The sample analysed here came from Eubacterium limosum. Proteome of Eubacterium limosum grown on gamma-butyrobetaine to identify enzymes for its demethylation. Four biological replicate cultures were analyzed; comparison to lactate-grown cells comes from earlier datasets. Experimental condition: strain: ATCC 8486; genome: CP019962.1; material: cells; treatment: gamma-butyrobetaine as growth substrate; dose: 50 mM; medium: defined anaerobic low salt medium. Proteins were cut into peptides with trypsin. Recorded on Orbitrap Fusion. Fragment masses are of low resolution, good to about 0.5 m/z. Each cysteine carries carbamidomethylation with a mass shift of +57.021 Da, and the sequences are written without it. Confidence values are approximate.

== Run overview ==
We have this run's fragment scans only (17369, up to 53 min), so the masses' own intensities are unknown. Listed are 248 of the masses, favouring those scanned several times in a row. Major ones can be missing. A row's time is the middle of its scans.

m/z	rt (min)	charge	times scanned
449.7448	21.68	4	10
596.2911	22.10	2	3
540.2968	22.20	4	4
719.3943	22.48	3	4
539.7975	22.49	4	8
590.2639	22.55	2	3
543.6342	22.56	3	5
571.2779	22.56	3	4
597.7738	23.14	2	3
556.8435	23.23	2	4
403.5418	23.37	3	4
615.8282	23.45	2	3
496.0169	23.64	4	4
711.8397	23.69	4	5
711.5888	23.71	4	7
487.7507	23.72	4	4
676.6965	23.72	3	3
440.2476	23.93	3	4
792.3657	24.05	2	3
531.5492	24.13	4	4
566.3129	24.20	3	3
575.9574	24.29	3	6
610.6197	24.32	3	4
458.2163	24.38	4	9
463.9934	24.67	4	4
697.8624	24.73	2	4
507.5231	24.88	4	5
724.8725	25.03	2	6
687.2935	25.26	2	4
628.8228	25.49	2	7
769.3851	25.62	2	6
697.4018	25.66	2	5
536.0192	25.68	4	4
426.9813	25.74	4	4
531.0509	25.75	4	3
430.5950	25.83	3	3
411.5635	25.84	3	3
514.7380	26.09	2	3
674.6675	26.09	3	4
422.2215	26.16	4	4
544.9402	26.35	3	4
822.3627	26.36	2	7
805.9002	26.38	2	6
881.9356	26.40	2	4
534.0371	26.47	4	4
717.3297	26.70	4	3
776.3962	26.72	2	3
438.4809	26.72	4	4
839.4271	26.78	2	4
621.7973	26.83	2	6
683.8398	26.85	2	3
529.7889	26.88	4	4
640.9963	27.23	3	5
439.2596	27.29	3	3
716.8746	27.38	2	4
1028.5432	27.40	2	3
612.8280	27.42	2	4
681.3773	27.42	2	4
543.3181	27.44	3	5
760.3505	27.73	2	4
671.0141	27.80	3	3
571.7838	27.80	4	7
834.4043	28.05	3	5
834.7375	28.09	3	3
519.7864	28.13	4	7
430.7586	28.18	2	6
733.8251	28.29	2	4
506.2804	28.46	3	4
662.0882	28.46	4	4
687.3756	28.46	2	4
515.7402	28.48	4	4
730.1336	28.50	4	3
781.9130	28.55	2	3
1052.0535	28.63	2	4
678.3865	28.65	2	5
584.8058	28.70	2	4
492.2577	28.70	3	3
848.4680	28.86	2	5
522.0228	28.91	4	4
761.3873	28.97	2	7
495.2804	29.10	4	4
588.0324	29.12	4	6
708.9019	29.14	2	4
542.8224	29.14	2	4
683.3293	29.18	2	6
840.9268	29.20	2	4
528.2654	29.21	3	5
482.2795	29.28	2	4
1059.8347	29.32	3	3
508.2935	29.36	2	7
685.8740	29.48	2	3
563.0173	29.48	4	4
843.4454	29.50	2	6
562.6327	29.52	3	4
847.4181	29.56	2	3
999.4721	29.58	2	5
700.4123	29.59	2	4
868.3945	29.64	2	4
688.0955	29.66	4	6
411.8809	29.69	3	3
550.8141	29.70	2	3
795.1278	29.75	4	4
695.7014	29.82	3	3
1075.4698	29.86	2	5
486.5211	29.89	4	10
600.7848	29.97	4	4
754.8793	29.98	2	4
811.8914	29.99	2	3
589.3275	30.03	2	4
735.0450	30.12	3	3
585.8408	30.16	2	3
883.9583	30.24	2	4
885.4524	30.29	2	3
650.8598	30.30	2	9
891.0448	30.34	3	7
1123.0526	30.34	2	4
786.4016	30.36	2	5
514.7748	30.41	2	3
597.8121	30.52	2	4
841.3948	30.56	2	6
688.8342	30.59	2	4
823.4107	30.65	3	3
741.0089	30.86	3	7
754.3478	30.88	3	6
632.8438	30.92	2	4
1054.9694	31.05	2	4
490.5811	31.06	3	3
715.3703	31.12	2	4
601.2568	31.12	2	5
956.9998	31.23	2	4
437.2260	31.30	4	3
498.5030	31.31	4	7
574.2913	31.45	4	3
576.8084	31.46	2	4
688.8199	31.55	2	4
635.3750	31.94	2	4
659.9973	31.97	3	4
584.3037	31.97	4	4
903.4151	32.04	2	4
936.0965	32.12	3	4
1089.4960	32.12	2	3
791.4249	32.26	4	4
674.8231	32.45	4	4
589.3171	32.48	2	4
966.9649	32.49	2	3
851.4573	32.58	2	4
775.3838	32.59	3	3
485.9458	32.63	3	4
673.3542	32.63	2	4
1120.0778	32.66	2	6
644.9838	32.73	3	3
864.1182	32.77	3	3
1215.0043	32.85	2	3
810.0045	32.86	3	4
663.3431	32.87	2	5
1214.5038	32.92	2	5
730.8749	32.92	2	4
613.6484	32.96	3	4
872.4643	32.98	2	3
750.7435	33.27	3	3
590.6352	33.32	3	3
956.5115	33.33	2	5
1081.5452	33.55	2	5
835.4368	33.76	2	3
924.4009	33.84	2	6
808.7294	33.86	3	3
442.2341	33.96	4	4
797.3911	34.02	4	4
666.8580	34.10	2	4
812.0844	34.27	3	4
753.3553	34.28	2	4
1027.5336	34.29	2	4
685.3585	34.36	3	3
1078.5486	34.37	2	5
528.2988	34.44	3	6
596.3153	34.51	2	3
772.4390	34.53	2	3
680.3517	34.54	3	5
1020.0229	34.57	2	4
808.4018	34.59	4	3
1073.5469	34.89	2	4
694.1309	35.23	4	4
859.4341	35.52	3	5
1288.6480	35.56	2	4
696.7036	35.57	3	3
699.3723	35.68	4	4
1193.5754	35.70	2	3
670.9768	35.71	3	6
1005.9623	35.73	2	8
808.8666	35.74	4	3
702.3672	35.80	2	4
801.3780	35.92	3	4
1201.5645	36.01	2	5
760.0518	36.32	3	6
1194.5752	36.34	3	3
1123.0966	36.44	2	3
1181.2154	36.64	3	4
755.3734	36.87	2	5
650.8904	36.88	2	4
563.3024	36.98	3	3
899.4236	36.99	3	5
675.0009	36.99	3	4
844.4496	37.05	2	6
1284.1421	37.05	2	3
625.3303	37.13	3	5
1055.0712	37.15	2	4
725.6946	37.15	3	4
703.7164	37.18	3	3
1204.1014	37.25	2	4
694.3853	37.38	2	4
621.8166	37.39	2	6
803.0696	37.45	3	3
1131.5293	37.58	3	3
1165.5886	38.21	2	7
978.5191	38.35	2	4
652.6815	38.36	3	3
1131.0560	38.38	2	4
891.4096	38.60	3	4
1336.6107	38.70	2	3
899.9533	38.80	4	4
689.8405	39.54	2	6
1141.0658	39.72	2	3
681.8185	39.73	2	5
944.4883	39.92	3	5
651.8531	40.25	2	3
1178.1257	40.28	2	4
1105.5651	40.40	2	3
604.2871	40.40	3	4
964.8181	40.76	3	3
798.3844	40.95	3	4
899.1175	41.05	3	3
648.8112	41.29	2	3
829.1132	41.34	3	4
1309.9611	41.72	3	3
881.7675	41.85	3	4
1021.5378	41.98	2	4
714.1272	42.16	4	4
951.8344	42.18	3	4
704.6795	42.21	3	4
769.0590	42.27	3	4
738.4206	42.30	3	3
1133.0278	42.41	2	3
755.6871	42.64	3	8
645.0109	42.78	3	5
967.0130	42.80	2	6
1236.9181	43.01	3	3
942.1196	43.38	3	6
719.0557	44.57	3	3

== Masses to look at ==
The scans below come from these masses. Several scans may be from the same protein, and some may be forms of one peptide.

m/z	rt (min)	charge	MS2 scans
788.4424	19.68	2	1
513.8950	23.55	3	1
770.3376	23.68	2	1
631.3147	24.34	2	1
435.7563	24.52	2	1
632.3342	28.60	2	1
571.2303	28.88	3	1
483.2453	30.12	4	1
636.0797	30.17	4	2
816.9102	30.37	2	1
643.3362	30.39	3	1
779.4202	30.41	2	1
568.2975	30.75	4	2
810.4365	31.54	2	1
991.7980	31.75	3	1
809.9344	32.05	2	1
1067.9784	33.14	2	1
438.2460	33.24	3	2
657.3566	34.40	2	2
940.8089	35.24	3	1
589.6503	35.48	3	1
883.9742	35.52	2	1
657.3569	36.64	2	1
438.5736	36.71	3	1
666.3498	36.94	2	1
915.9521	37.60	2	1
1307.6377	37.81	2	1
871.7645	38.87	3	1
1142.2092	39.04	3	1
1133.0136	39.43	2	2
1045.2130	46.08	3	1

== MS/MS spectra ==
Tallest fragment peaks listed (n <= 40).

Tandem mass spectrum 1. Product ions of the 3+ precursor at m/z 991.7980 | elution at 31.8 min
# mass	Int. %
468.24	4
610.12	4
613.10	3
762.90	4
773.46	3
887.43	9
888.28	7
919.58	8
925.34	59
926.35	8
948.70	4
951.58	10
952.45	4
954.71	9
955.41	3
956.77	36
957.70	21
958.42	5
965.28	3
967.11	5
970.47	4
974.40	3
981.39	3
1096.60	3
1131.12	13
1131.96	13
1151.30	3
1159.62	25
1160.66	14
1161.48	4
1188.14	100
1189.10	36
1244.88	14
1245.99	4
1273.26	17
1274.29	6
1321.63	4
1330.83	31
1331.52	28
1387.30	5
Likeliest peptide: LSIN(+0.98)GIGGPCTSYELADKDNSAVAFCGR, probability 90%
Protein: Glycerol-3-phosphate dehydrogenase (B2M23_10870, A0AAC9QUM0)
Fragment assignments: 468.24: b5-H2O | 610.12: y5 | 887.43: y25³⁺ | 925.34: y26³⁺ | 970.47: b10 | 981.39: y9 | 1096.60: y10 | 1131.12: y20²⁺ | 1159.62: y21²⁺ | 1188.14: y22²⁺ | 1244.88: y23²⁺ | 1273.26: y24²⁺ | 1330.83: y25²⁺ | 1387.30: y26²⁺

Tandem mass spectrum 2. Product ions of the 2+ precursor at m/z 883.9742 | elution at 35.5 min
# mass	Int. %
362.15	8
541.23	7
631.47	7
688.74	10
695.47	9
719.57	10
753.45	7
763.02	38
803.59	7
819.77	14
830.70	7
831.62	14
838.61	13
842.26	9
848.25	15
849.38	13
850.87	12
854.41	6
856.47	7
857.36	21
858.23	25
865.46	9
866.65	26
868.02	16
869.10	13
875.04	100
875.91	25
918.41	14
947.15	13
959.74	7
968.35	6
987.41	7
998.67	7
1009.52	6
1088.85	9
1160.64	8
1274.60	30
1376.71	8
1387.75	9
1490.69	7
Likeliest peptide: ELHLNEIDDVVVLMK, probability 99%
Protein: Aspartate carbamoyltransferase regulatory subunit (B2M23_05790, A0AAC9W2N8)
Fragment assignments: 362.15: b3-H2O | 688.74: b12²⁺ | 763.02: y13²⁺ | 803.59: y7 | 819.77: y14²⁺ | 875.04: parent-H2O²⁺ | 918.41: y8 | 1160.64: y10 | 1274.60: y11 | 1376.71: b12 | 1387.75: y12

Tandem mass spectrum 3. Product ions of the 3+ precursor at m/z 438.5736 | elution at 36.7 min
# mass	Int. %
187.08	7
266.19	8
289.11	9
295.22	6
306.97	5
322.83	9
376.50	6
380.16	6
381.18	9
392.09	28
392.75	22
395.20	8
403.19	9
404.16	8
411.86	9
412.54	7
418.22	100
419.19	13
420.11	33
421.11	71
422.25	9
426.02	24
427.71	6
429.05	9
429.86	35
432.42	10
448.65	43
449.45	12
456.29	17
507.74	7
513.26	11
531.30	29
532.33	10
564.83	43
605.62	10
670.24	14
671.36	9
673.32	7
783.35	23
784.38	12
Likeliest peptide: N(+0.98)AIGVVDLIENR, probability 95%
Protein: Argininosuccinate synthase (argG, A0A1H0N1J3)
Fragment assignments: 187.08: b2 | 266.19: y4²⁺ | 289.11: y2 | 322.83: y5²⁺ | 380.16: y6²⁺ | 392.09: b8²⁺ | 418.22: y3 | 419.19: y3 13C | 429.86: y7²⁺ | 448.65: b9²⁺ | 456.29: b5 | 507.74: y9²⁺ | 513.26: b10²⁺ or y4-H2O | 531.30: y4 | 532.33: y4 13C | 670.24: b7 | 783.35: b8 | 784.38: b8 13C

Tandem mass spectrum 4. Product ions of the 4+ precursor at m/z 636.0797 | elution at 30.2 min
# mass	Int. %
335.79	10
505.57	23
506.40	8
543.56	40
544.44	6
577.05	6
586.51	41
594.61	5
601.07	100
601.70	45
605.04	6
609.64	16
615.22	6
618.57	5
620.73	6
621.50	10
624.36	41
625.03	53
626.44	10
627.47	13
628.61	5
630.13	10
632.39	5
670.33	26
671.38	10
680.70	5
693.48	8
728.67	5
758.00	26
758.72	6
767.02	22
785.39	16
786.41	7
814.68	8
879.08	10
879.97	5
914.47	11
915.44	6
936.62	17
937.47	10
Likeliest peptide: DRNLLHISHEGLELEDPSLEPK, probability 90%
Protein: Argininosuccinate synthase (argG, A0A1H0N1J3)
Fragment assignments: 335.79: y6²⁺ | 543.56: b14³⁺ | 586.51: b15³⁺ | 625.03: b16³⁺ | 626.44: y11-H2O²⁺ | 670.33: y6 | 671.38: y6 13C | 693.48: b12²⁺ | 728.67: y13²⁺ | 758.00: b13²⁺ | 767.02: b20³⁺ | 785.39: y7 | 786.41: y7 13C | 814.68: b14²⁺ | 879.08: b15²⁺ | 914.47: y8 | 915.44: y8 13C | 936.62: b16²⁺

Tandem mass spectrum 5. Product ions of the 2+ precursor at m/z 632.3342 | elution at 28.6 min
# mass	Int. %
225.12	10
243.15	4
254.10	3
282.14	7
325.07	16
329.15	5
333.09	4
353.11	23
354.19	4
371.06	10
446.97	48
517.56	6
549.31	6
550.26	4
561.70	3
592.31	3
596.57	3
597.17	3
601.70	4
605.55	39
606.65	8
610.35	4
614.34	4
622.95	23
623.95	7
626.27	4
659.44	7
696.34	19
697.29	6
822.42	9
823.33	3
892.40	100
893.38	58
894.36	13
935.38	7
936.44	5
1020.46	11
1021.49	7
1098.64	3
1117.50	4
Likeliest peptide: DNVLYVVQGEK, probability 75% or ELGAPVTDYGLK picked at isotope +1, probability 5% or none of these, probability 20%
Protein: tRNA-specific 2-thiouridylase MnmA (mnmA, A0AAC9QVR7), if the peptide is right
Fragment assignments under the best match: 329.15: b3 | 333.09: y3 | 605.55: b5 | 606.65: b5 13C | 659.44: y6 | 822.42: y7 | 823.33: y7 13C | 935.38: y8 | 936.44: y8 13C | 1117.50: b10

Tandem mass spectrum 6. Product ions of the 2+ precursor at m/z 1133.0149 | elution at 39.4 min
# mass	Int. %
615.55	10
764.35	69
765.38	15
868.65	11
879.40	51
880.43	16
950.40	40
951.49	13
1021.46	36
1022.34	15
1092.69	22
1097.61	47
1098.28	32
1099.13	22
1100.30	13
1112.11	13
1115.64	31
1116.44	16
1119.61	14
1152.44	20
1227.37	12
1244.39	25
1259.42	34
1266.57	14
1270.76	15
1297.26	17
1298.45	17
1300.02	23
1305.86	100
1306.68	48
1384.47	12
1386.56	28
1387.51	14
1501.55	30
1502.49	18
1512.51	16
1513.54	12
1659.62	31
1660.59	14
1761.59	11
Likeliest peptide: YSLEIFDMNMAADPYSELR, probability 99%
Protein: B12-binding domain-containing radical SAM protein (B2M23_05570, A0AAC9QSV6)
Fragment assignments: 764.35: y6 | 765.38: y6 13C | 879.40: y7 | 880.43: y7 13C | 950.40: y8 | 1021.46: y9 | 1022.34: y9 13C | 1152.44: y10 | 1227.37: b10-NH3 | 1244.39: b10 | 1266.57: y11 | 1386.56: b12 | 1387.51: b12 13C | 1501.55: b13 | 1502.49: b13 13C | 1512.51: y13 | 1513.54: y13 13C | 1659.62: y14 | 1660.59: y14 13C | 1761.59: b15

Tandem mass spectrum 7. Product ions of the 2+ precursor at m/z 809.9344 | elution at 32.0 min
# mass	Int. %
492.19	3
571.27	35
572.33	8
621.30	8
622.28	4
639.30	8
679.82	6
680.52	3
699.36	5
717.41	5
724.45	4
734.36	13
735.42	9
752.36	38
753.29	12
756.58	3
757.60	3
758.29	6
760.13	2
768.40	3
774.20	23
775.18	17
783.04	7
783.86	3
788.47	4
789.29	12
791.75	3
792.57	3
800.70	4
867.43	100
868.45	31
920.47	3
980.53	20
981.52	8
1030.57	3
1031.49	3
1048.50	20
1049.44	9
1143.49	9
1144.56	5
Likeliest peptide: FLSQYLPAQPGEIR, probability 90%
Protein: tRNA-specific 2-thiouridylase MnmA (mnmA, A0AAC9QVR7)
Fragment assignments: 571.27: y5 | 621.30: b5-H2O | 639.30: b5 | 679.82: y12²⁺ | 699.36: y6 | 724.45: a6 | 734.36: b6-H2O | 752.36: b6 | 753.29: b6 13C | 867.43: y8 | 868.45: y8 13C | 920.47: b8 | 980.53: y9 | 981.52: y9 13C | 1030.57: b9-H2O | 1031.49: b9-NH3 | 1048.50: b9 | 1049.44: b9 13C | 1143.49: y10 | 1144.56: y10 13C

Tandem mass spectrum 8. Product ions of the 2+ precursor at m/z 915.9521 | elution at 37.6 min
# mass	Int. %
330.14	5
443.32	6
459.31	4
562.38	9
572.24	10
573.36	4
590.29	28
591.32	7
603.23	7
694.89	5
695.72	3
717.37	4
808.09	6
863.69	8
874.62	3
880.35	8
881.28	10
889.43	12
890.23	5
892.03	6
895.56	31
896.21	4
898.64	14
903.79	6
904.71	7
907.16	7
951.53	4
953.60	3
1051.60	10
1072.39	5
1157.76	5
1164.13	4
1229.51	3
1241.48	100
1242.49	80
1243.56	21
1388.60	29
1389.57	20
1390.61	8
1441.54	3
Likeliest peptide: TDLLFPTYYNPDPFK, probability 99%
Protein: B12-binding domain-containing radical SAM protein (B2M23_05570, A0AAC9QSV6)
Fragment assignments: 330.14: b3 | 443.32: b4 | 562.38: a5 | 572.24: b5-H2O | 573.36: b5-H2O 13C | 590.29: b5 | 591.32: b5 13C | 603.23: y5 | 694.89: y11²⁺ | 717.37: y6 | 808.09: y13²⁺ | 880.35: y7 | 951.53: b8 | 1241.48: y10 | 1242.49: y10 13C | 1388.60: y11 | 1389.57: y11 13C

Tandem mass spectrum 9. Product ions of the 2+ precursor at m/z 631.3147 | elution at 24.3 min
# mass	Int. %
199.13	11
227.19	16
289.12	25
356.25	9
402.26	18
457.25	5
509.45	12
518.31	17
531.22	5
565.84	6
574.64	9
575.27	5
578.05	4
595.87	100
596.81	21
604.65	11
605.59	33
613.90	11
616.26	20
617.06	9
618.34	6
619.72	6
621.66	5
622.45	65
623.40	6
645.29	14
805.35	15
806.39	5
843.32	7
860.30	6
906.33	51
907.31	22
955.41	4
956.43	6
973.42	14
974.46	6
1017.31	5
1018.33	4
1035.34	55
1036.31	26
Likeliest peptide: ILETCNEIGGR, probability 99%
Protein: Argininosuccinate synthase (argG, A0A1H0N1J3)
Fragment assignments: 199.13: a2 | 227.19: b2 | 289.12: y3 | 356.25: b3 | 402.26: y4 | 457.25: b4 | 518.31: y9²⁺ | 531.22: y5 | 565.84: y10-H2O²⁺ | 574.64: y10²⁺ | 622.45: parent-H2O²⁺ | 645.29: y6 | 805.35: y7 | 806.39: y7 13C | 843.32: b7-NH3 | 860.30: b7 | 906.33: y8 | 907.31: y8 13C | 955.41: b8-H2O | 956.43: b8-NH3 | 973.42: b8 | 974.46: b8 13C | 1017.31: y9-H2O | 1035.34: y9 | 1036.31: y9 13C

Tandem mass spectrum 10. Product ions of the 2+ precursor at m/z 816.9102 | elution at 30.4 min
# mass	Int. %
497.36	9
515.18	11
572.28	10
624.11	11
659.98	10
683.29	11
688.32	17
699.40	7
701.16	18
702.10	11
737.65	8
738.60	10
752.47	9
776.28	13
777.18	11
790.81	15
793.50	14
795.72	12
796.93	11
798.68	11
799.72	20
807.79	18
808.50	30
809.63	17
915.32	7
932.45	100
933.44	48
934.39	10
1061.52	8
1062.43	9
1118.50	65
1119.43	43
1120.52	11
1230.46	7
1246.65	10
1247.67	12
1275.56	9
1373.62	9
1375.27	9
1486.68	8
Likeliest peptide: ASVEQGEPFEEAVLK, probability 99%
Protein: Type II secretion system protein GspF domain-containing protein (B2M23_01660, A0AAC9W1X9)
Fragment assignments: 515.18: b5 | 572.28: b6 | 624.11: y11²⁺ | 683.29: b7-H2O | 688.32: y6 | 701.16: b7 | 702.10: b7 13C | 737.65: y13²⁺ | 807.79: parent-H2O²⁺ | 915.32: y8-NH3 | 932.45: y8 | 933.44: y8 13C | 1061.52: y9 | 1118.50: y10 | 1119.43: y10 13C | 1246.65: y11 | 1373.62: b13 | 1486.68: b14

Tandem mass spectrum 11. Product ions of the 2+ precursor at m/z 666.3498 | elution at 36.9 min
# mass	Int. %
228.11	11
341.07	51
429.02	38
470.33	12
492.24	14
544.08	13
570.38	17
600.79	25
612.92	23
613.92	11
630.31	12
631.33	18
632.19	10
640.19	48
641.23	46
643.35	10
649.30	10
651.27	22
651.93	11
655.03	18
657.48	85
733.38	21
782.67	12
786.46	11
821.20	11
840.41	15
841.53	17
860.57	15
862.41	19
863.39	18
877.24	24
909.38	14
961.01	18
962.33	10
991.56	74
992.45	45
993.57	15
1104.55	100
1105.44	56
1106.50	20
Likeliest peptide: NLLEEYFLYK, probability 99%
Protein: Type II secretion system protein GspF domain-containing protein (B2M23_01660, A0AAC9W1X9)
Fragment assignments: 228.11: b2 | 341.07: b3 | 470.33: b4 | 570.38: y4 | 657.48: parent-H2O²⁺ | 733.38: y5 | 862.41: y6 | 909.38: b7 | 991.56: y7 | 992.45: y7 13C | 1104.55: y8 | 1105.44: y8 13C

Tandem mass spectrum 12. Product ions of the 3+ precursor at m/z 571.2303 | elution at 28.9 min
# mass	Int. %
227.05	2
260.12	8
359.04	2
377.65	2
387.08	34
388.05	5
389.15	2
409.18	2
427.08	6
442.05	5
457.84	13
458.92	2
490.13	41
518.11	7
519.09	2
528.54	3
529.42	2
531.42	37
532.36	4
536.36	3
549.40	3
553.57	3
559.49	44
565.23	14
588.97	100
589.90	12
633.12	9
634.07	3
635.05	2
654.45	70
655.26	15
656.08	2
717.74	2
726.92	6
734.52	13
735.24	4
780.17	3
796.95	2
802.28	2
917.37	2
Likeliest peptide: EDCMDFCIEHDIK, probability 99%
Protein: Argininosuccinate synthase (argG, A0A1H0N1J3)
Fragment assignments: 227.05: b2-H2O | 260.12: y2 | 387.08: b3-H2O or y9-H2O³⁺ | 457.84: y7²⁺ | 490.13: y11³⁺ | 518.11: b4-H2O | 519.09: b4-H2O 13C | 528.54: y12³⁺ | 531.42: y8²⁺ | 565.23: parent-H2O³⁺ | 588.97: y9²⁺ | 633.12: b5-H2O | 634.07: b5-H2O 13C | 654.45: y10²⁺ | 717.74: b11-H2O²⁺ | 726.92: b11²⁺ | 734.52: y11²⁺ | 780.17: b6-H2O

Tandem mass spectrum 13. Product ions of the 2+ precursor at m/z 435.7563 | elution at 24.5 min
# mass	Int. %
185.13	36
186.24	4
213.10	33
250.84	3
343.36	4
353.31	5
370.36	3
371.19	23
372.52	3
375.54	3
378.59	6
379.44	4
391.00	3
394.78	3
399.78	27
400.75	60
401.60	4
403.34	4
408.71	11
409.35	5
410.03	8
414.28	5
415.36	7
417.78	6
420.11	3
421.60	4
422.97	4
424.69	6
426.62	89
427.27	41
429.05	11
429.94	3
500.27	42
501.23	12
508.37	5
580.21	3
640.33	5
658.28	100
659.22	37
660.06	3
Likeliest peptide: LVGTPLDR, probability 99%
Protein: Glycerol-3-phosphate dehydrogenase (B2M23_10870, A0AAC9QUM0)
Fragment assignments: 185.13: a2 | 213.10: b2 | 353.31: b4-H2O | 371.19: b4 | 403.34: y3 | 426.62: parent-H2O²⁺ | 500.27: y4 | 501.23: y4 13C | 640.33: y6-H2O | 658.28: y6 | 659.22: y6 13C

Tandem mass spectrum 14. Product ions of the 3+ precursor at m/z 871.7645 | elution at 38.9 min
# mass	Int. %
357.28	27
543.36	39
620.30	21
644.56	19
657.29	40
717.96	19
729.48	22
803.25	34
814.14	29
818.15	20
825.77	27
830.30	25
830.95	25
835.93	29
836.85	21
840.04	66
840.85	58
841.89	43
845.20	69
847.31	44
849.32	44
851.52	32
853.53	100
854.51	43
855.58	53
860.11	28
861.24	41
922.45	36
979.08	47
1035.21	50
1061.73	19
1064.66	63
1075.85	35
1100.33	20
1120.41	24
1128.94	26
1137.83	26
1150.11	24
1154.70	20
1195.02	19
Likeliest peptide: TLEEAPDTPEEIEIEFLNGEPIK, probability 90%
Protein: Argininosuccinate synthase (argG, A0A1H0N1J3)
Fragment assignments: 357.28: y3 | 543.36: y5 | 657.29: y6 | 830.30: y14²⁺ | 840.04: b15-H2O²⁺ | 849.32: b15²⁺ | 922.45: b16²⁺ | 979.08: b17²⁺ | 1064.66: b19²⁺ | 1128.94: b20²⁺

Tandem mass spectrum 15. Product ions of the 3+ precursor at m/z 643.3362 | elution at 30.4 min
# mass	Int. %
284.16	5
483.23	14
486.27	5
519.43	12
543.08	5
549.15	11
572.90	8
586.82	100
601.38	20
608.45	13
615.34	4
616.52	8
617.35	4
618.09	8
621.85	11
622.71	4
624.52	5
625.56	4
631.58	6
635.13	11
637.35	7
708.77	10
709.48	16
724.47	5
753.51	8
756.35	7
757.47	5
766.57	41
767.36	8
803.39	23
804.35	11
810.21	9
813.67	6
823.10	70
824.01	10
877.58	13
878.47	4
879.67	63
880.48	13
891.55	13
Likeliest peptide: GIIIDHIESGHGFEIYK, probability 99%
Protein: Aspartate carbamoyltransferase regulatory subunit (B2M23_05790, A0AAC9W2N8)
Fragment assignments: 284.16: b3 | 519.43: y9²⁺ | 549.15: y14³⁺ | 586.82: b11²⁺ or y15³⁺ | 615.34: b12²⁺ | 624.52: y16³⁺ | 708.77: y12²⁺ | 753.51: b14²⁺ | 756.35: y6 | 766.57: y13²⁺ | 810.21: b15²⁺ | 823.10: y14²⁺ | 879.67: y15²⁺ | 891.55: b8 or b16²⁺

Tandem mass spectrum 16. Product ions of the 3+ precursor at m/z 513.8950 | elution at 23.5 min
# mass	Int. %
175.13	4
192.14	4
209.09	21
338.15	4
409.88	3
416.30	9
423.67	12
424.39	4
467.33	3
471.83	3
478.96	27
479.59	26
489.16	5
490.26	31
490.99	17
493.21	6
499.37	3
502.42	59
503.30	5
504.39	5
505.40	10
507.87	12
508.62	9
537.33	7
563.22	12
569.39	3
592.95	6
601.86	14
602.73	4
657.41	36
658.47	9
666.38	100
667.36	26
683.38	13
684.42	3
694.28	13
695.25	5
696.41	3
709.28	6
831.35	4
Likeliest peptide: AHEELEHMCLDR, probability 99%
Protein: Argininosuccinate synthase (argG, A0A1H0N1J3)
Fragment assignments: 175.13: y1 | 209.09: b2 | 338.15: b3 | 416.30: y6²⁺ | 423.67: b7²⁺ | 467.33: b4 | 489.16: b8²⁺ | 490.26: y11³⁺ | 507.87: parent-H2O³⁺ | 537.33: y8²⁺ | 563.22: y4 | 569.39: b9²⁺ | 601.86: y9²⁺ | 657.41: y10-H2O²⁺ | 666.38: y10²⁺ | 683.38: b11²⁺ | 694.28: y5 | 695.25: y5 13C | 709.28: b6 | 831.35: y6

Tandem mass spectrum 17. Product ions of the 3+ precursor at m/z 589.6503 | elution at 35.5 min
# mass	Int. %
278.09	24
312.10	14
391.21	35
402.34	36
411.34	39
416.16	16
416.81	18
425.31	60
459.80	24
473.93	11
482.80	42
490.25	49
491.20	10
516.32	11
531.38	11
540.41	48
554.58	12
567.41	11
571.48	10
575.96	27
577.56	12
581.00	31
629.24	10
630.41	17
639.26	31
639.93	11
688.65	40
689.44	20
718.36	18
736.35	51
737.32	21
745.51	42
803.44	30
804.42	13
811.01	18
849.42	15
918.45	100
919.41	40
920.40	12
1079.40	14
Likeliest peptide: ELHLNEIDDVVVLMK, probability 99%
Protein: Aspartate carbamoyltransferase regulatory subunit (B2M23_05790, A0AAC9W2N8)
Fragment assignments: 278.09: y2 | 391.21: y3 | 402.34: y7²⁺ | 416.16: b7-H2O²⁺ | 425.31: b7²⁺ | 459.80: y8²⁺ | 473.93: b8-H2O²⁺ | 482.80: b8²⁺ | 490.25: y4 | 491.20: y4 13C | 516.32: y9²⁺ | 531.38: b9-H2O²⁺ | 540.41: b9²⁺ | 581.00: y10²⁺ | 630.41: b11-H2O²⁺ | 639.26: b11²⁺ | 688.65: b12²⁺ or y6 | 718.36: b6-H2O | 736.35: b6 | 737.32: b6 13C | 745.51: b13²⁺ | 803.44: y7 | 804.42: y7 13C | 811.01: b14²⁺ | 849.42: b7 | 918.45: y8 | 919.41: y8 13C | 1079.40: b9

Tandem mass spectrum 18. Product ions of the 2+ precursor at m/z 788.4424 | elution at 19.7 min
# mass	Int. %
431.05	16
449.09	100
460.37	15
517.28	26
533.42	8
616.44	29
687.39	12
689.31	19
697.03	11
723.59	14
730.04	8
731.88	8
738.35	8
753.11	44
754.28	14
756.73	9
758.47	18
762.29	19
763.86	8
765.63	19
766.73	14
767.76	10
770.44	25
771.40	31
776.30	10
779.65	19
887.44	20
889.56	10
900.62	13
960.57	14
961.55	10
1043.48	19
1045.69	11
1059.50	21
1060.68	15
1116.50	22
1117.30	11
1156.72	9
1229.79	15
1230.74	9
Likeliest peptide: NAYALGVSLAVGIAEK, probability 99%
Protein: Glycerol-3-phosphate dehydrogenase (B2M23_10870, A0AAC9QUM0)
Fragment assignments: 460.37: y4 | 517.28: y5 | 533.42: b5 | 616.44: y6 | 687.39: y7 | 689.31: b7 | 758.47: b8-H2O | 776.30: b8 | 779.65: parent-H2O²⁺ | 887.44: y9 | 889.56: b9 | 960.57: b10 | 961.55: b10 13C | 1043.48: y11 | 1059.50: b11 | 1060.68: b11 13C | 1116.50: b12 | 1156.72: y12 | 1229.79: b13 | 1230.74: b13 13C

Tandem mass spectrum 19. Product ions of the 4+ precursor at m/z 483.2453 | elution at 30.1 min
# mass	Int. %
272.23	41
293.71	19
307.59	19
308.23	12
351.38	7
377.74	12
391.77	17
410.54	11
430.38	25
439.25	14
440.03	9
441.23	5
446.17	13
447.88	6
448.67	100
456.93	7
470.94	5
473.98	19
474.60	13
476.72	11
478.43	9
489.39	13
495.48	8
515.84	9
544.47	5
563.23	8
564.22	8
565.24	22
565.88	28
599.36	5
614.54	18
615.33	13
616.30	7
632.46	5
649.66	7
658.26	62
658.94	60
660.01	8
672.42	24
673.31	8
Likeliest peptide: CREPASVVDEIEFLHK picked at isotope +1, probability 99%
Protein: B12-binding domain-containing radical SAM protein (B2M23_05570, A0AAC9QSV6)
Fragment assignments: 272.23: b4²⁺ | 351.38: b6²⁺ | 410.54: y10³⁺ | 446.17: b3 | 515.84: y8²⁺ | 544.47: y4 | 565.24: y9²⁺ | 658.26: y11²⁺

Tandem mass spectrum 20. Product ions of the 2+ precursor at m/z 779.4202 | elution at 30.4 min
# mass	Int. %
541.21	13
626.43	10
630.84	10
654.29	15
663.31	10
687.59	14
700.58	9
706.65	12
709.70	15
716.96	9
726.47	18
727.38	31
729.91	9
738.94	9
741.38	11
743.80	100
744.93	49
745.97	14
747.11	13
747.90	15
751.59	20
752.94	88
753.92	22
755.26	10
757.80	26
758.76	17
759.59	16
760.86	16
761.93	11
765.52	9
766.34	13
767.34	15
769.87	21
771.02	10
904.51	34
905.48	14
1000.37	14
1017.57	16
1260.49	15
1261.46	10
Likeliest peptide: ALIDQIYDIHAASK, probability 99%
Protein: B12-binding domain-containing radical SAM protein (B2M23_05570, A0AAC9QSV6)
Fragment assignments: 541.21: b5 | 626.43: y6 | 630.84: y11²⁺ | 654.29: b6 | 741.38: y7 | 743.80: y13²⁺ | 904.51: y8 | 905.48: y8 13C | 1017.57: y9 | 1260.49: y11 | 1261.46: y11 13C

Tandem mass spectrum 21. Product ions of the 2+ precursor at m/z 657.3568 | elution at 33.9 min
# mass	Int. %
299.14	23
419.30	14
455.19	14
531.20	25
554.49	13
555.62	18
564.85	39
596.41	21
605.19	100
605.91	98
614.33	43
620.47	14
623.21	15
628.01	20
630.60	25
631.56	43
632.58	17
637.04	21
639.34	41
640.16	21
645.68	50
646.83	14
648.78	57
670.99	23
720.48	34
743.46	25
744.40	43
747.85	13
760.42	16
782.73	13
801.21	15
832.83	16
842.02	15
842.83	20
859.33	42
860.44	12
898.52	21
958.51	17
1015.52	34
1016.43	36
Likeliest peptide: NAIGVVDLIEN(+0.98)R, probability 95%
Protein: Argininosuccinate synthase (argG, A0A1H0N1J3)
Fragment assignments: 299.14: b3 | 419.30: y3 | 455.19: b5 | 554.49: b6 | 564.85: y10²⁺ | 760.42: y6 | 859.33: y7 | 860.44: y7 13C | 958.51: y8 | 1015.52: y9

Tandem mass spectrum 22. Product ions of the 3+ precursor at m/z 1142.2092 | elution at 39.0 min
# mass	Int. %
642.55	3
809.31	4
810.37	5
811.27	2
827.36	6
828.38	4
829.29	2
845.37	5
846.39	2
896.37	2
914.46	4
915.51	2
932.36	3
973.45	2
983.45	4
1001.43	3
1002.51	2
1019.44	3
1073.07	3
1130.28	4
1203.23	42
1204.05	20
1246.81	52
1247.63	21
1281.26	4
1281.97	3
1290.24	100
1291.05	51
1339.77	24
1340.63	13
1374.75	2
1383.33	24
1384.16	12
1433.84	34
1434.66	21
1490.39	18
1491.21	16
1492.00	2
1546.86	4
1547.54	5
Likeliest peptide: GNCILTSVSSPYSLYNAEIASFTTGDLYDHK picked at isotope +1, probability 90%
Protein: Argininosuccinate synthase (argG, A0A1H0N1J3)
Fragment assignments: 827.36: b8-H2O | 845.37: b8 | 846.39: b8 13C | 932.36: b9 | 1001.43: b10-H2O | 1019.44: b10 | 1073.07: y19²⁺ | 1203.23: y21²⁺ | 1246.81: y22²⁺ | 1290.24: y23²⁺ | 1339.77: y24²⁺ | 1383.33: y25²⁺ | 1433.84: y26²⁺ | 1490.39: y27²⁺ | 1546.86: y28²⁺

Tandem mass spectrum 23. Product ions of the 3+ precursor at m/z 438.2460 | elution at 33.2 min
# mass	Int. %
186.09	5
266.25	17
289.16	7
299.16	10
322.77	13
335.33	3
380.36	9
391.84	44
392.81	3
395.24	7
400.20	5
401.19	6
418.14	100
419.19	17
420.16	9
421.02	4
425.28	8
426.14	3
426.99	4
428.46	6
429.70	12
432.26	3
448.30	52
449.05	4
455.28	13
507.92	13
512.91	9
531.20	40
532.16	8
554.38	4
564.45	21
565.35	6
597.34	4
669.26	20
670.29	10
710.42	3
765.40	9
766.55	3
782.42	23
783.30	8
Relative to scan 3, the neutral mass is about 0.98 Da lighter. The peaks in common include scan 3's y2, y3, y4, y4²⁺, y5²⁺, y6²⁺, y7²⁺ and y9²⁺.
Likeliest peptide: NAIGVVDLIENR, probability 99%
Protein: Argininosuccinate synthase (argG, A0A1H0N1J3)
Fragment assignments: 186.09: b2 | 266.25: y4²⁺ | 289.16: y2 | 299.16: b3 | 322.77: y5²⁺ | 335.33: b7²⁺ | 380.36: y6²⁺ | 391.84: b8²⁺ | 400.20: y3-H2O | 401.19: y3-NH3 | 418.14: y3 | 419.19: y3 13C | 429.70: y7²⁺ | 432.26: parent-H2O³⁺ | 448.30: b9²⁺ | 455.28: b5 | 507.92: y9²⁺ | 512.91: b10²⁺ | 531.20: y4 | 532.16: y4 13C | 554.38: b6 | 564.45: y10²⁺ | 669.26: b7 | 670.29: b7 13C | 765.40: b8-NH3 | 766.55: b8-NH3 13C | 782.42: b8 | 783.30: b8 13C

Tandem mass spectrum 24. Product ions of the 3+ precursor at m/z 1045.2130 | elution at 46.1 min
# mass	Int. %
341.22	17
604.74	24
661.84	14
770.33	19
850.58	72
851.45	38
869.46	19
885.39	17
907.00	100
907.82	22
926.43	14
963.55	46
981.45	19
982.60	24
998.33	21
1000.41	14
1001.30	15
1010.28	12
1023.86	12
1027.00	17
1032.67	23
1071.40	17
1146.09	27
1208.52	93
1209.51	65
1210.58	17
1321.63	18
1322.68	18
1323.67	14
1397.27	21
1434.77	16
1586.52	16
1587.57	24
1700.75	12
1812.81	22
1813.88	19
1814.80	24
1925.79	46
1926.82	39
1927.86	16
Likeliest peptide: EFPEIDLGVAGEAEEIILPLLDSIDNPPK, probability 90%
Protein: B12-binding domain-containing radical SAM protein (B2M23_05570, A0AAC9QSV6)
Fragment assignments: 341.22: y3 | 604.74: y11²⁺ | 770.33: y7 | 850.58: b16²⁺ | 885.39: y8 | 907.00: b17²⁺ | 963.55: b18²⁺ | 981.45: y9-NH3 | 998.33: y9 | 1000.41: b9 | 1071.40: b10 | 1146.09: y22²⁺ | 1208.52: y11 | 1209.51: y11 13C | 1321.63: y12 | 1322.68: y12 13C | 1397.27: b26²⁺ | 1434.77: y13 | 1586.52: b15 | 1812.81: b17 | 1813.88: b17 13C | 1925.79: b18 | 1926.82: b18 13C

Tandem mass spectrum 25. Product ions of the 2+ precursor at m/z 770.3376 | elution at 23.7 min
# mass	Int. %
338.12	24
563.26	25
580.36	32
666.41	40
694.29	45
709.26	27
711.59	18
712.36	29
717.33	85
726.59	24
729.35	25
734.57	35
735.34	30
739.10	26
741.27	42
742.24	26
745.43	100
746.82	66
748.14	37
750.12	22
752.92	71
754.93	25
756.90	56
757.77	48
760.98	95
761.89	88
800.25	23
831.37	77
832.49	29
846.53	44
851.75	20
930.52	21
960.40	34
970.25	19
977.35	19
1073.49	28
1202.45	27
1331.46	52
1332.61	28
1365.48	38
Same neutral mass as scan 16, at another charge and at about the same time. The peaks in common include that scan's b3, b6, y4, y5, y6 and y10²⁺.
Likeliest peptide: AHEELEHMCLDR, probability 99%
Protein: Argininosuccinate synthase (argG, A0A1H0N1J3)
Fragment assignments: 338.12: b3 | 563.26: y4 | 580.36: b5 | 666.41: y10²⁺ | 694.29: y5 | 709.26: b6 | 760.98: parent-H2O²⁺ | 831.37: y6 | 832.49: y6 13C | 846.53: b7 | 960.40: y7 | 977.35: b8 | 1073.49: y8 | 1202.45: y9 | 1331.46: y10 | 1332.61: y10 13C | 1365.48: b11

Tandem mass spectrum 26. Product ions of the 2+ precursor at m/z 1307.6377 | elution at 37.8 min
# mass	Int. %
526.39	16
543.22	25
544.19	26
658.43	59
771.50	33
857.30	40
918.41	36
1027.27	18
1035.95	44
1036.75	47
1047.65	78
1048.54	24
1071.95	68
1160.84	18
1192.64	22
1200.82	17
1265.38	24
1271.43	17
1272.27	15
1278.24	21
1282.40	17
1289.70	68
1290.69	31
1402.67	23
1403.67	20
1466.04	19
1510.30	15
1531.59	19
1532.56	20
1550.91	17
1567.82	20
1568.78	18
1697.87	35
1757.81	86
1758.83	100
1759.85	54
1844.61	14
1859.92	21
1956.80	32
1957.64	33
Likeliest peptide: TLEEAPDTPEEIEIEFLN(+0.98)GEPIK, probability 98%
Protein: Argininosuccinate synthase (argG, A0A1H0N1J3)
Fragment assignments: 543.22: y5 | 544.19: b5 | 658.43: y6 | 771.50: y7 | 857.30: b8 | 918.41: y8 | 1035.95: y18²⁺ | 1047.65: y9 | 1048.54: y9 13C | 1071.95: y19²⁺ | 1200.82: y21²⁺ | 1289.70: y11 | 1290.69: y11 13C | 1402.67: y12 | 1403.67: y12 13C | 1531.59: y13 | 1532.56: y13 13C | 1567.82: b14 | 1568.78: b14 13C | 1757.81: y15 | 1758.83: y15 13C | 1956.80: b17 | 1957.64: b17 13C

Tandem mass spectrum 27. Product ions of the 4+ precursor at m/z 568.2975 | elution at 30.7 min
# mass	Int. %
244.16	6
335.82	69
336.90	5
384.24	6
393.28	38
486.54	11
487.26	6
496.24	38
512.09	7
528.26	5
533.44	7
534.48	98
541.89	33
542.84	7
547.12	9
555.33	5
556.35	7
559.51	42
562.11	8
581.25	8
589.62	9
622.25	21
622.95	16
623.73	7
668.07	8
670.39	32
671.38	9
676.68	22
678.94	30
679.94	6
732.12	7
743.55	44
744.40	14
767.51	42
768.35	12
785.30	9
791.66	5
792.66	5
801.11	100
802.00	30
Compared with scan 4, the neutral mass is about 271.13 Da lighter. The peaks in common include that scan's y6, y6²⁺ and y7. Shifted by that mass, divided by the ion's charge: that scan's b13²⁺ to 622.25 (b11²⁺ here), b14²⁺ to 678.94 (b12²⁺ here), b15²⁺ to 743.55 (b13²⁺ here), b15³⁺ to 496.24 (b13³⁺ here), b16²⁺ to 801.11 (b14²⁺ here).
Likeliest peptide: NLLHISHEGLELEDPSLEPK, probability 90%
Protein: Argininosuccinate synthase (argG, A0A1H0N1J3)
Fragment assignments: 244.16: y2 | 335.82: y6²⁺ | 393.28: y7²⁺ | 486.54: y4 | 496.24: b13³⁺ | 534.48: b14³⁺ | 555.33: y5-H2O | 556.35: y5-NH3 | 622.25: b11²⁺ | 670.39: y6 | 671.38: y6 13C | 676.68: b18³⁺ | 678.94: b12²⁺ | 743.55: b13²⁺ | 785.30: y7 | 801.11: b14²⁺

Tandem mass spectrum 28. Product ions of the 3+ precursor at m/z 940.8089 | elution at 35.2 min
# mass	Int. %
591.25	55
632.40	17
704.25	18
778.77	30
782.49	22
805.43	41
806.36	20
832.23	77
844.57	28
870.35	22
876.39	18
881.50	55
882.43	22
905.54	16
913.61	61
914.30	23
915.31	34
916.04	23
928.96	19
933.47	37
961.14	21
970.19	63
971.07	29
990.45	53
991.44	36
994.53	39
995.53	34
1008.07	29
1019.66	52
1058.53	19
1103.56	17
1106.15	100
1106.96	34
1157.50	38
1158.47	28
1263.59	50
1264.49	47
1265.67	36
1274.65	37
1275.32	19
Likeliest peptide: AVTPGQEVVLYDGQVCLGGATIDSIEK picked at isotope +1, probability 99%
Protein: tRNA-specific 2-thiouridylase MnmA (mnmA, A0AAC9QVR7)
Fragment assignments: 591.25: y5 | 632.40: y12²⁺ | 704.25: y6 | 778.77: b15²⁺ | 782.49: b8 | 805.43: y7 | 806.36: y7 13C | 832.23: y16²⁺ | 876.39: y8 | 881.50: b9 | 882.43: b9 13C | 913.61: y17²⁺ | 915.31: b17²⁺ | 933.47: y9 | 961.14: y18-H2O²⁺ | 970.19: y18²⁺ | 990.45: y10 | 991.44: y10 13C | 994.53: b10 | 1008.07: b20²⁺ | 1019.66: y19²⁺ | 1058.53: b21²⁺ | 1103.56: y11 | 1106.15: b22-H2O²⁺ | 1157.50: b11 | 1158.47: b11 13C | 1263.59: y12 | 1264.49: y12 13C | 1274.65: y24²⁺

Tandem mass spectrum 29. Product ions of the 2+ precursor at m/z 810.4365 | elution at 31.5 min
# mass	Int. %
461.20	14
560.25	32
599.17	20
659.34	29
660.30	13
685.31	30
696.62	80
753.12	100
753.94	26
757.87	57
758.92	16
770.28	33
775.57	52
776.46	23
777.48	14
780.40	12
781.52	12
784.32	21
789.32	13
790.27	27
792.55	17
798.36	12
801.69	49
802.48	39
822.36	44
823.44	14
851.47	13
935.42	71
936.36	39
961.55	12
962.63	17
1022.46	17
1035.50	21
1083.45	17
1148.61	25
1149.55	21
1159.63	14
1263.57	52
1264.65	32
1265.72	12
Likeliest peptide: DLKDNVLYVVQGEK, probability 99%
Protein: tRNA-specific 2-thiouridylase MnmA (mnmA, A0AAC9QVR7)
Fragment assignments: 461.20: y4 | 560.25: y5 | 659.34: y6 | 660.30: y6 13C | 685.31: b6 | 696.62: y12²⁺ | 753.12: y13²⁺ | 780.40: b7-H2O | 798.36: b7 | 801.69: parent-H2O²⁺ | 822.36: y7 | 823.44: y7 13C | 935.42: y8 | 936.36: y8 13C | 961.55: b8 | 1148.61: y10 | 1149.55: y10 13C | 1159.63: b10 | 1263.57: y11 | 1264.65: y11 13C

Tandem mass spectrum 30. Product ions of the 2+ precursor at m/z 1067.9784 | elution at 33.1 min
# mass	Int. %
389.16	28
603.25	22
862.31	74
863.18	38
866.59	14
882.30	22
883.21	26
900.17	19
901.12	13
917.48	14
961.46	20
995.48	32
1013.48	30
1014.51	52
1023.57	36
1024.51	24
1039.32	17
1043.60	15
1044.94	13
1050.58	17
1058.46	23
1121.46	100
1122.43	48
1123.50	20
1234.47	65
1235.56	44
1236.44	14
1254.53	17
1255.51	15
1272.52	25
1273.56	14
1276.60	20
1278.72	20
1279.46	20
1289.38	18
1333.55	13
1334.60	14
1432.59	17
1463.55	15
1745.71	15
Likeliest peptide: ETYDYEVICVCVDVGQGK picked at isotope +1, probability 90%
Protein: Argininosuccinate synthase (argG, A0A1H0N1J3)
Fragment assignments: 389.16: y4 | 603.25: y6 | 862.31: y8 | 863.18: y8 13C | 882.30: b7-H2O | 900.17: b7 | 901.12: b7 13C | 961.46: y9 | 995.48: b8-H2O | 1013.48: b8 | 1058.46: parent-H2O²⁺ | 1121.46: y10 | 1122.43: y10 13C | 1234.47: y11 | 1235.56: y11 13C | 1254.53: b10-H2O | 1255.51: b10-H2O 13C | 1272.52: b10 | 1273.56: b10 13C | 1333.55: y12 | 1432.59: b11 | 1745.71: b14

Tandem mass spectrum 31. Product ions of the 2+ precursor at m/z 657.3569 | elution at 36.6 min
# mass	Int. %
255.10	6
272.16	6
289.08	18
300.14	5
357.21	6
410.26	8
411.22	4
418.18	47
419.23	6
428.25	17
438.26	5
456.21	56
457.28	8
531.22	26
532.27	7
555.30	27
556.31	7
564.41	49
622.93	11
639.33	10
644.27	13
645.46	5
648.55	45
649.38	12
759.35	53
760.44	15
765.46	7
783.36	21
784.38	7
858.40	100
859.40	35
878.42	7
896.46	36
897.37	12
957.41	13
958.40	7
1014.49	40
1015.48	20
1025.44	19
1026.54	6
Same neutral mass as scan 3, at another charge and at about the same time. The peaks in common include that scan's b5, b8, y2, y3 and y4.
Likeliest peptide: N(+0.98)AIGVVDLIENR, probability 98%
Protein: Argininosuccinate synthase (argG, A0A1H0N1J3)
Fragment assignments: 289.08: y2 | 300.14: b3 | 357.21: b4 | 418.18: y3 | 419.23: y3 13C | 428.25: a5 | 438.26: b5-H2O | 456.21: b5 | 457.28: b5 13C | 531.22: y4 | 532.27: y4 13C | 555.30: b6 | 556.31: b6 13C | 564.41: y10²⁺ | 644.27: y5 | 645.46: y5 13C | 648.55: parent-H2O²⁺ | 759.35: y6 | 760.44: y6 13C | 765.46: b8-H2O | 783.36: b8 | 784.38: b8 13C | 858.40: y7 | 859.40: y7 13C | 878.42: b9-H2O | 896.46: b9 | 897.37: b9 13C | 957.41: y8 | 958.40: y8 13C | 1014.49: y9 | 1015.48: y9 13C | 1025.44: b10 | 1026.54: b10 13C

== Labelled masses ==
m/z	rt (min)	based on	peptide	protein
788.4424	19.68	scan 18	NAYALGVSLAVGIAEK	Glycerol-3-phosphate dehydrogenase (A0AAC9QUM0)
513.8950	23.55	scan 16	AHEELEHMCLDR	argG
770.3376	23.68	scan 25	AHEELEHMCLDR	argG
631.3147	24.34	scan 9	ILETCNEIGGR	argG
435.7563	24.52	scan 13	LVGTPLDR	Glycerol-3-phosphate dehydrogenase (A0AAC9QUM0)
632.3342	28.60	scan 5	DNVLYVVQGEK (uncertain)	mnmA, if the peptide is right
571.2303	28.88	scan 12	EDCMDFCIEHDIK	argG
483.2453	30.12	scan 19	CREPASVVDEIEFLHK picked at isotope +1	B12-binding domain-containing radical SAM protein (A0AAC9QSV6)
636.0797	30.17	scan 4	DRNLLHISHEGLELEDPSLEPK	argG
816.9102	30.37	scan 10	ASVEQGEPFEEAVLK	Type II secretion system protein GspF domain-containing protein (A0AAC9W1X9)
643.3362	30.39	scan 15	GIIIDHIESGHGFEIYK	Aspartate carbamoyltransferase regulatory subunit (A0AAC9W2N8)
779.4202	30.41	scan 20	ALIDQIYDIHAASK	B12-binding domain-containing radical SAM protein (A0AAC9QSV6)
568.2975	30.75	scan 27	NLLHISHEGLELEDPSLEPK	argG
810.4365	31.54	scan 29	DLKDNVLYVVQGEK	mnmA
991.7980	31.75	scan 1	LSIN(+0.98)GIGGPCTSYELADKDNSAVAFCGR	Glycerol-3-phosphate dehydrogenase (A0AAC9QUM0)
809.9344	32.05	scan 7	FLSQYLPAQPGEIR	mnmA
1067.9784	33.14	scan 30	ETYDYEVICVCVDVGQGK picked at isotope +1	argG
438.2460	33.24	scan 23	NAIGVVDLIENR	argG
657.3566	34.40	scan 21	NAIGVVDLIEN(+0.98)R	argG
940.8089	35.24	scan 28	AVTPGQEVVLYDGQVCLGGATIDSIEK picked at isotope +1	mnmA
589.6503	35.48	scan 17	ELHLNEIDDVVVLMK	Aspartate carbamoyltransferase regulatory subunit (A0AAC9W2N8)
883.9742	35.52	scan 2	ELHLNEIDDVVVLMK	Aspartate carbamoyltransferase regulatory subunit (A0AAC9W2N8)
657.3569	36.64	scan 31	N(+0.98)AIGVVDLIENR	argG
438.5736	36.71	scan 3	N(+0.98)AIGVVDLIENR	argG
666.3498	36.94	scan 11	NLLEEYFLYK	Type II secretion system protein GspF domain-containing protein (A0AAC9W1X9)
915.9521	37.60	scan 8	TDLLFPTYYNPDPFK	B12-binding domain-containing radical SAM protein (A0AAC9QSV6)
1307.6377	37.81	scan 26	TLEEAPDTPEEIEIEFLN(+0.98)GEPIK	argG
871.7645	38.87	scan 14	TLEEAPDTPEEIEIEFLNGEPIK	argG
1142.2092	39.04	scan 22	GNCILTSVSSPYSLYNAEIASFTTGDLYDHK picked at isotope +1	argG
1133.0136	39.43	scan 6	YSLEIFDMNMAADPYSELR	B12-binding domain-containing radical SAM protein (A0AAC9QSV6)
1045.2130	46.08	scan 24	EFPEIDLGVAGEAEEIILPLLDSIDNPPK	B12-binding domain-containing radical SAM protein (A0AAC9QSV6)

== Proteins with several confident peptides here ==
- Scans 1, 13 and 18: 3 peptides of Glycerol-3-phosphate dehydrogenase (B2M23_10870, A0AAC9QUM0). These scans cover residues 29-36, 135-162 and 198-213 of its 346 residues.
- Scans 2, 15 and 17: 2 peptides of Aspartate carbamoyltransferase regulatory subunit (B2M23_05790, A0AAC9W2N8). These scans cover residues 10-41 of its 143 residues.
- Scans 3, 4, 9, 12, 14, 16, 21, 22, 23, 25, 26, 27, 30 and 31: 9 peptides of Argininosuccinate synthase (argG, A0A1H0N1J3). These scans cover residues 25-42, 154-166, 178-199, 209-231, 242-264, 285-296 and 348-378 of its 413 residues.
- Scans 6, 8, 19, 20 and 24: 5 peptides of B12-binding domain-containing radical SAM protein (B2M23_05570, A0AAC9QSV6). These scans cover residues 38-56, 121-149, 225-240, 361-374 and 406-420 of its 441 residues.
- Scans 7, 28 and 29: 3 peptides of tRNA-specific 2-thiouridylase MnmA (mnmA, A0AAC9QVR7). These scans cover residues 204-217, 258-271 and 332-358 of its 359 residues. Scan 5 may belong here too.
- Scans 10 and 11: 2 peptides of Type II secretion system protein GspF domain-containing protein (B2M23_01660, A0AAC9W1X9). These scans cover residues 58-67 and 258-272 of its 350 residues.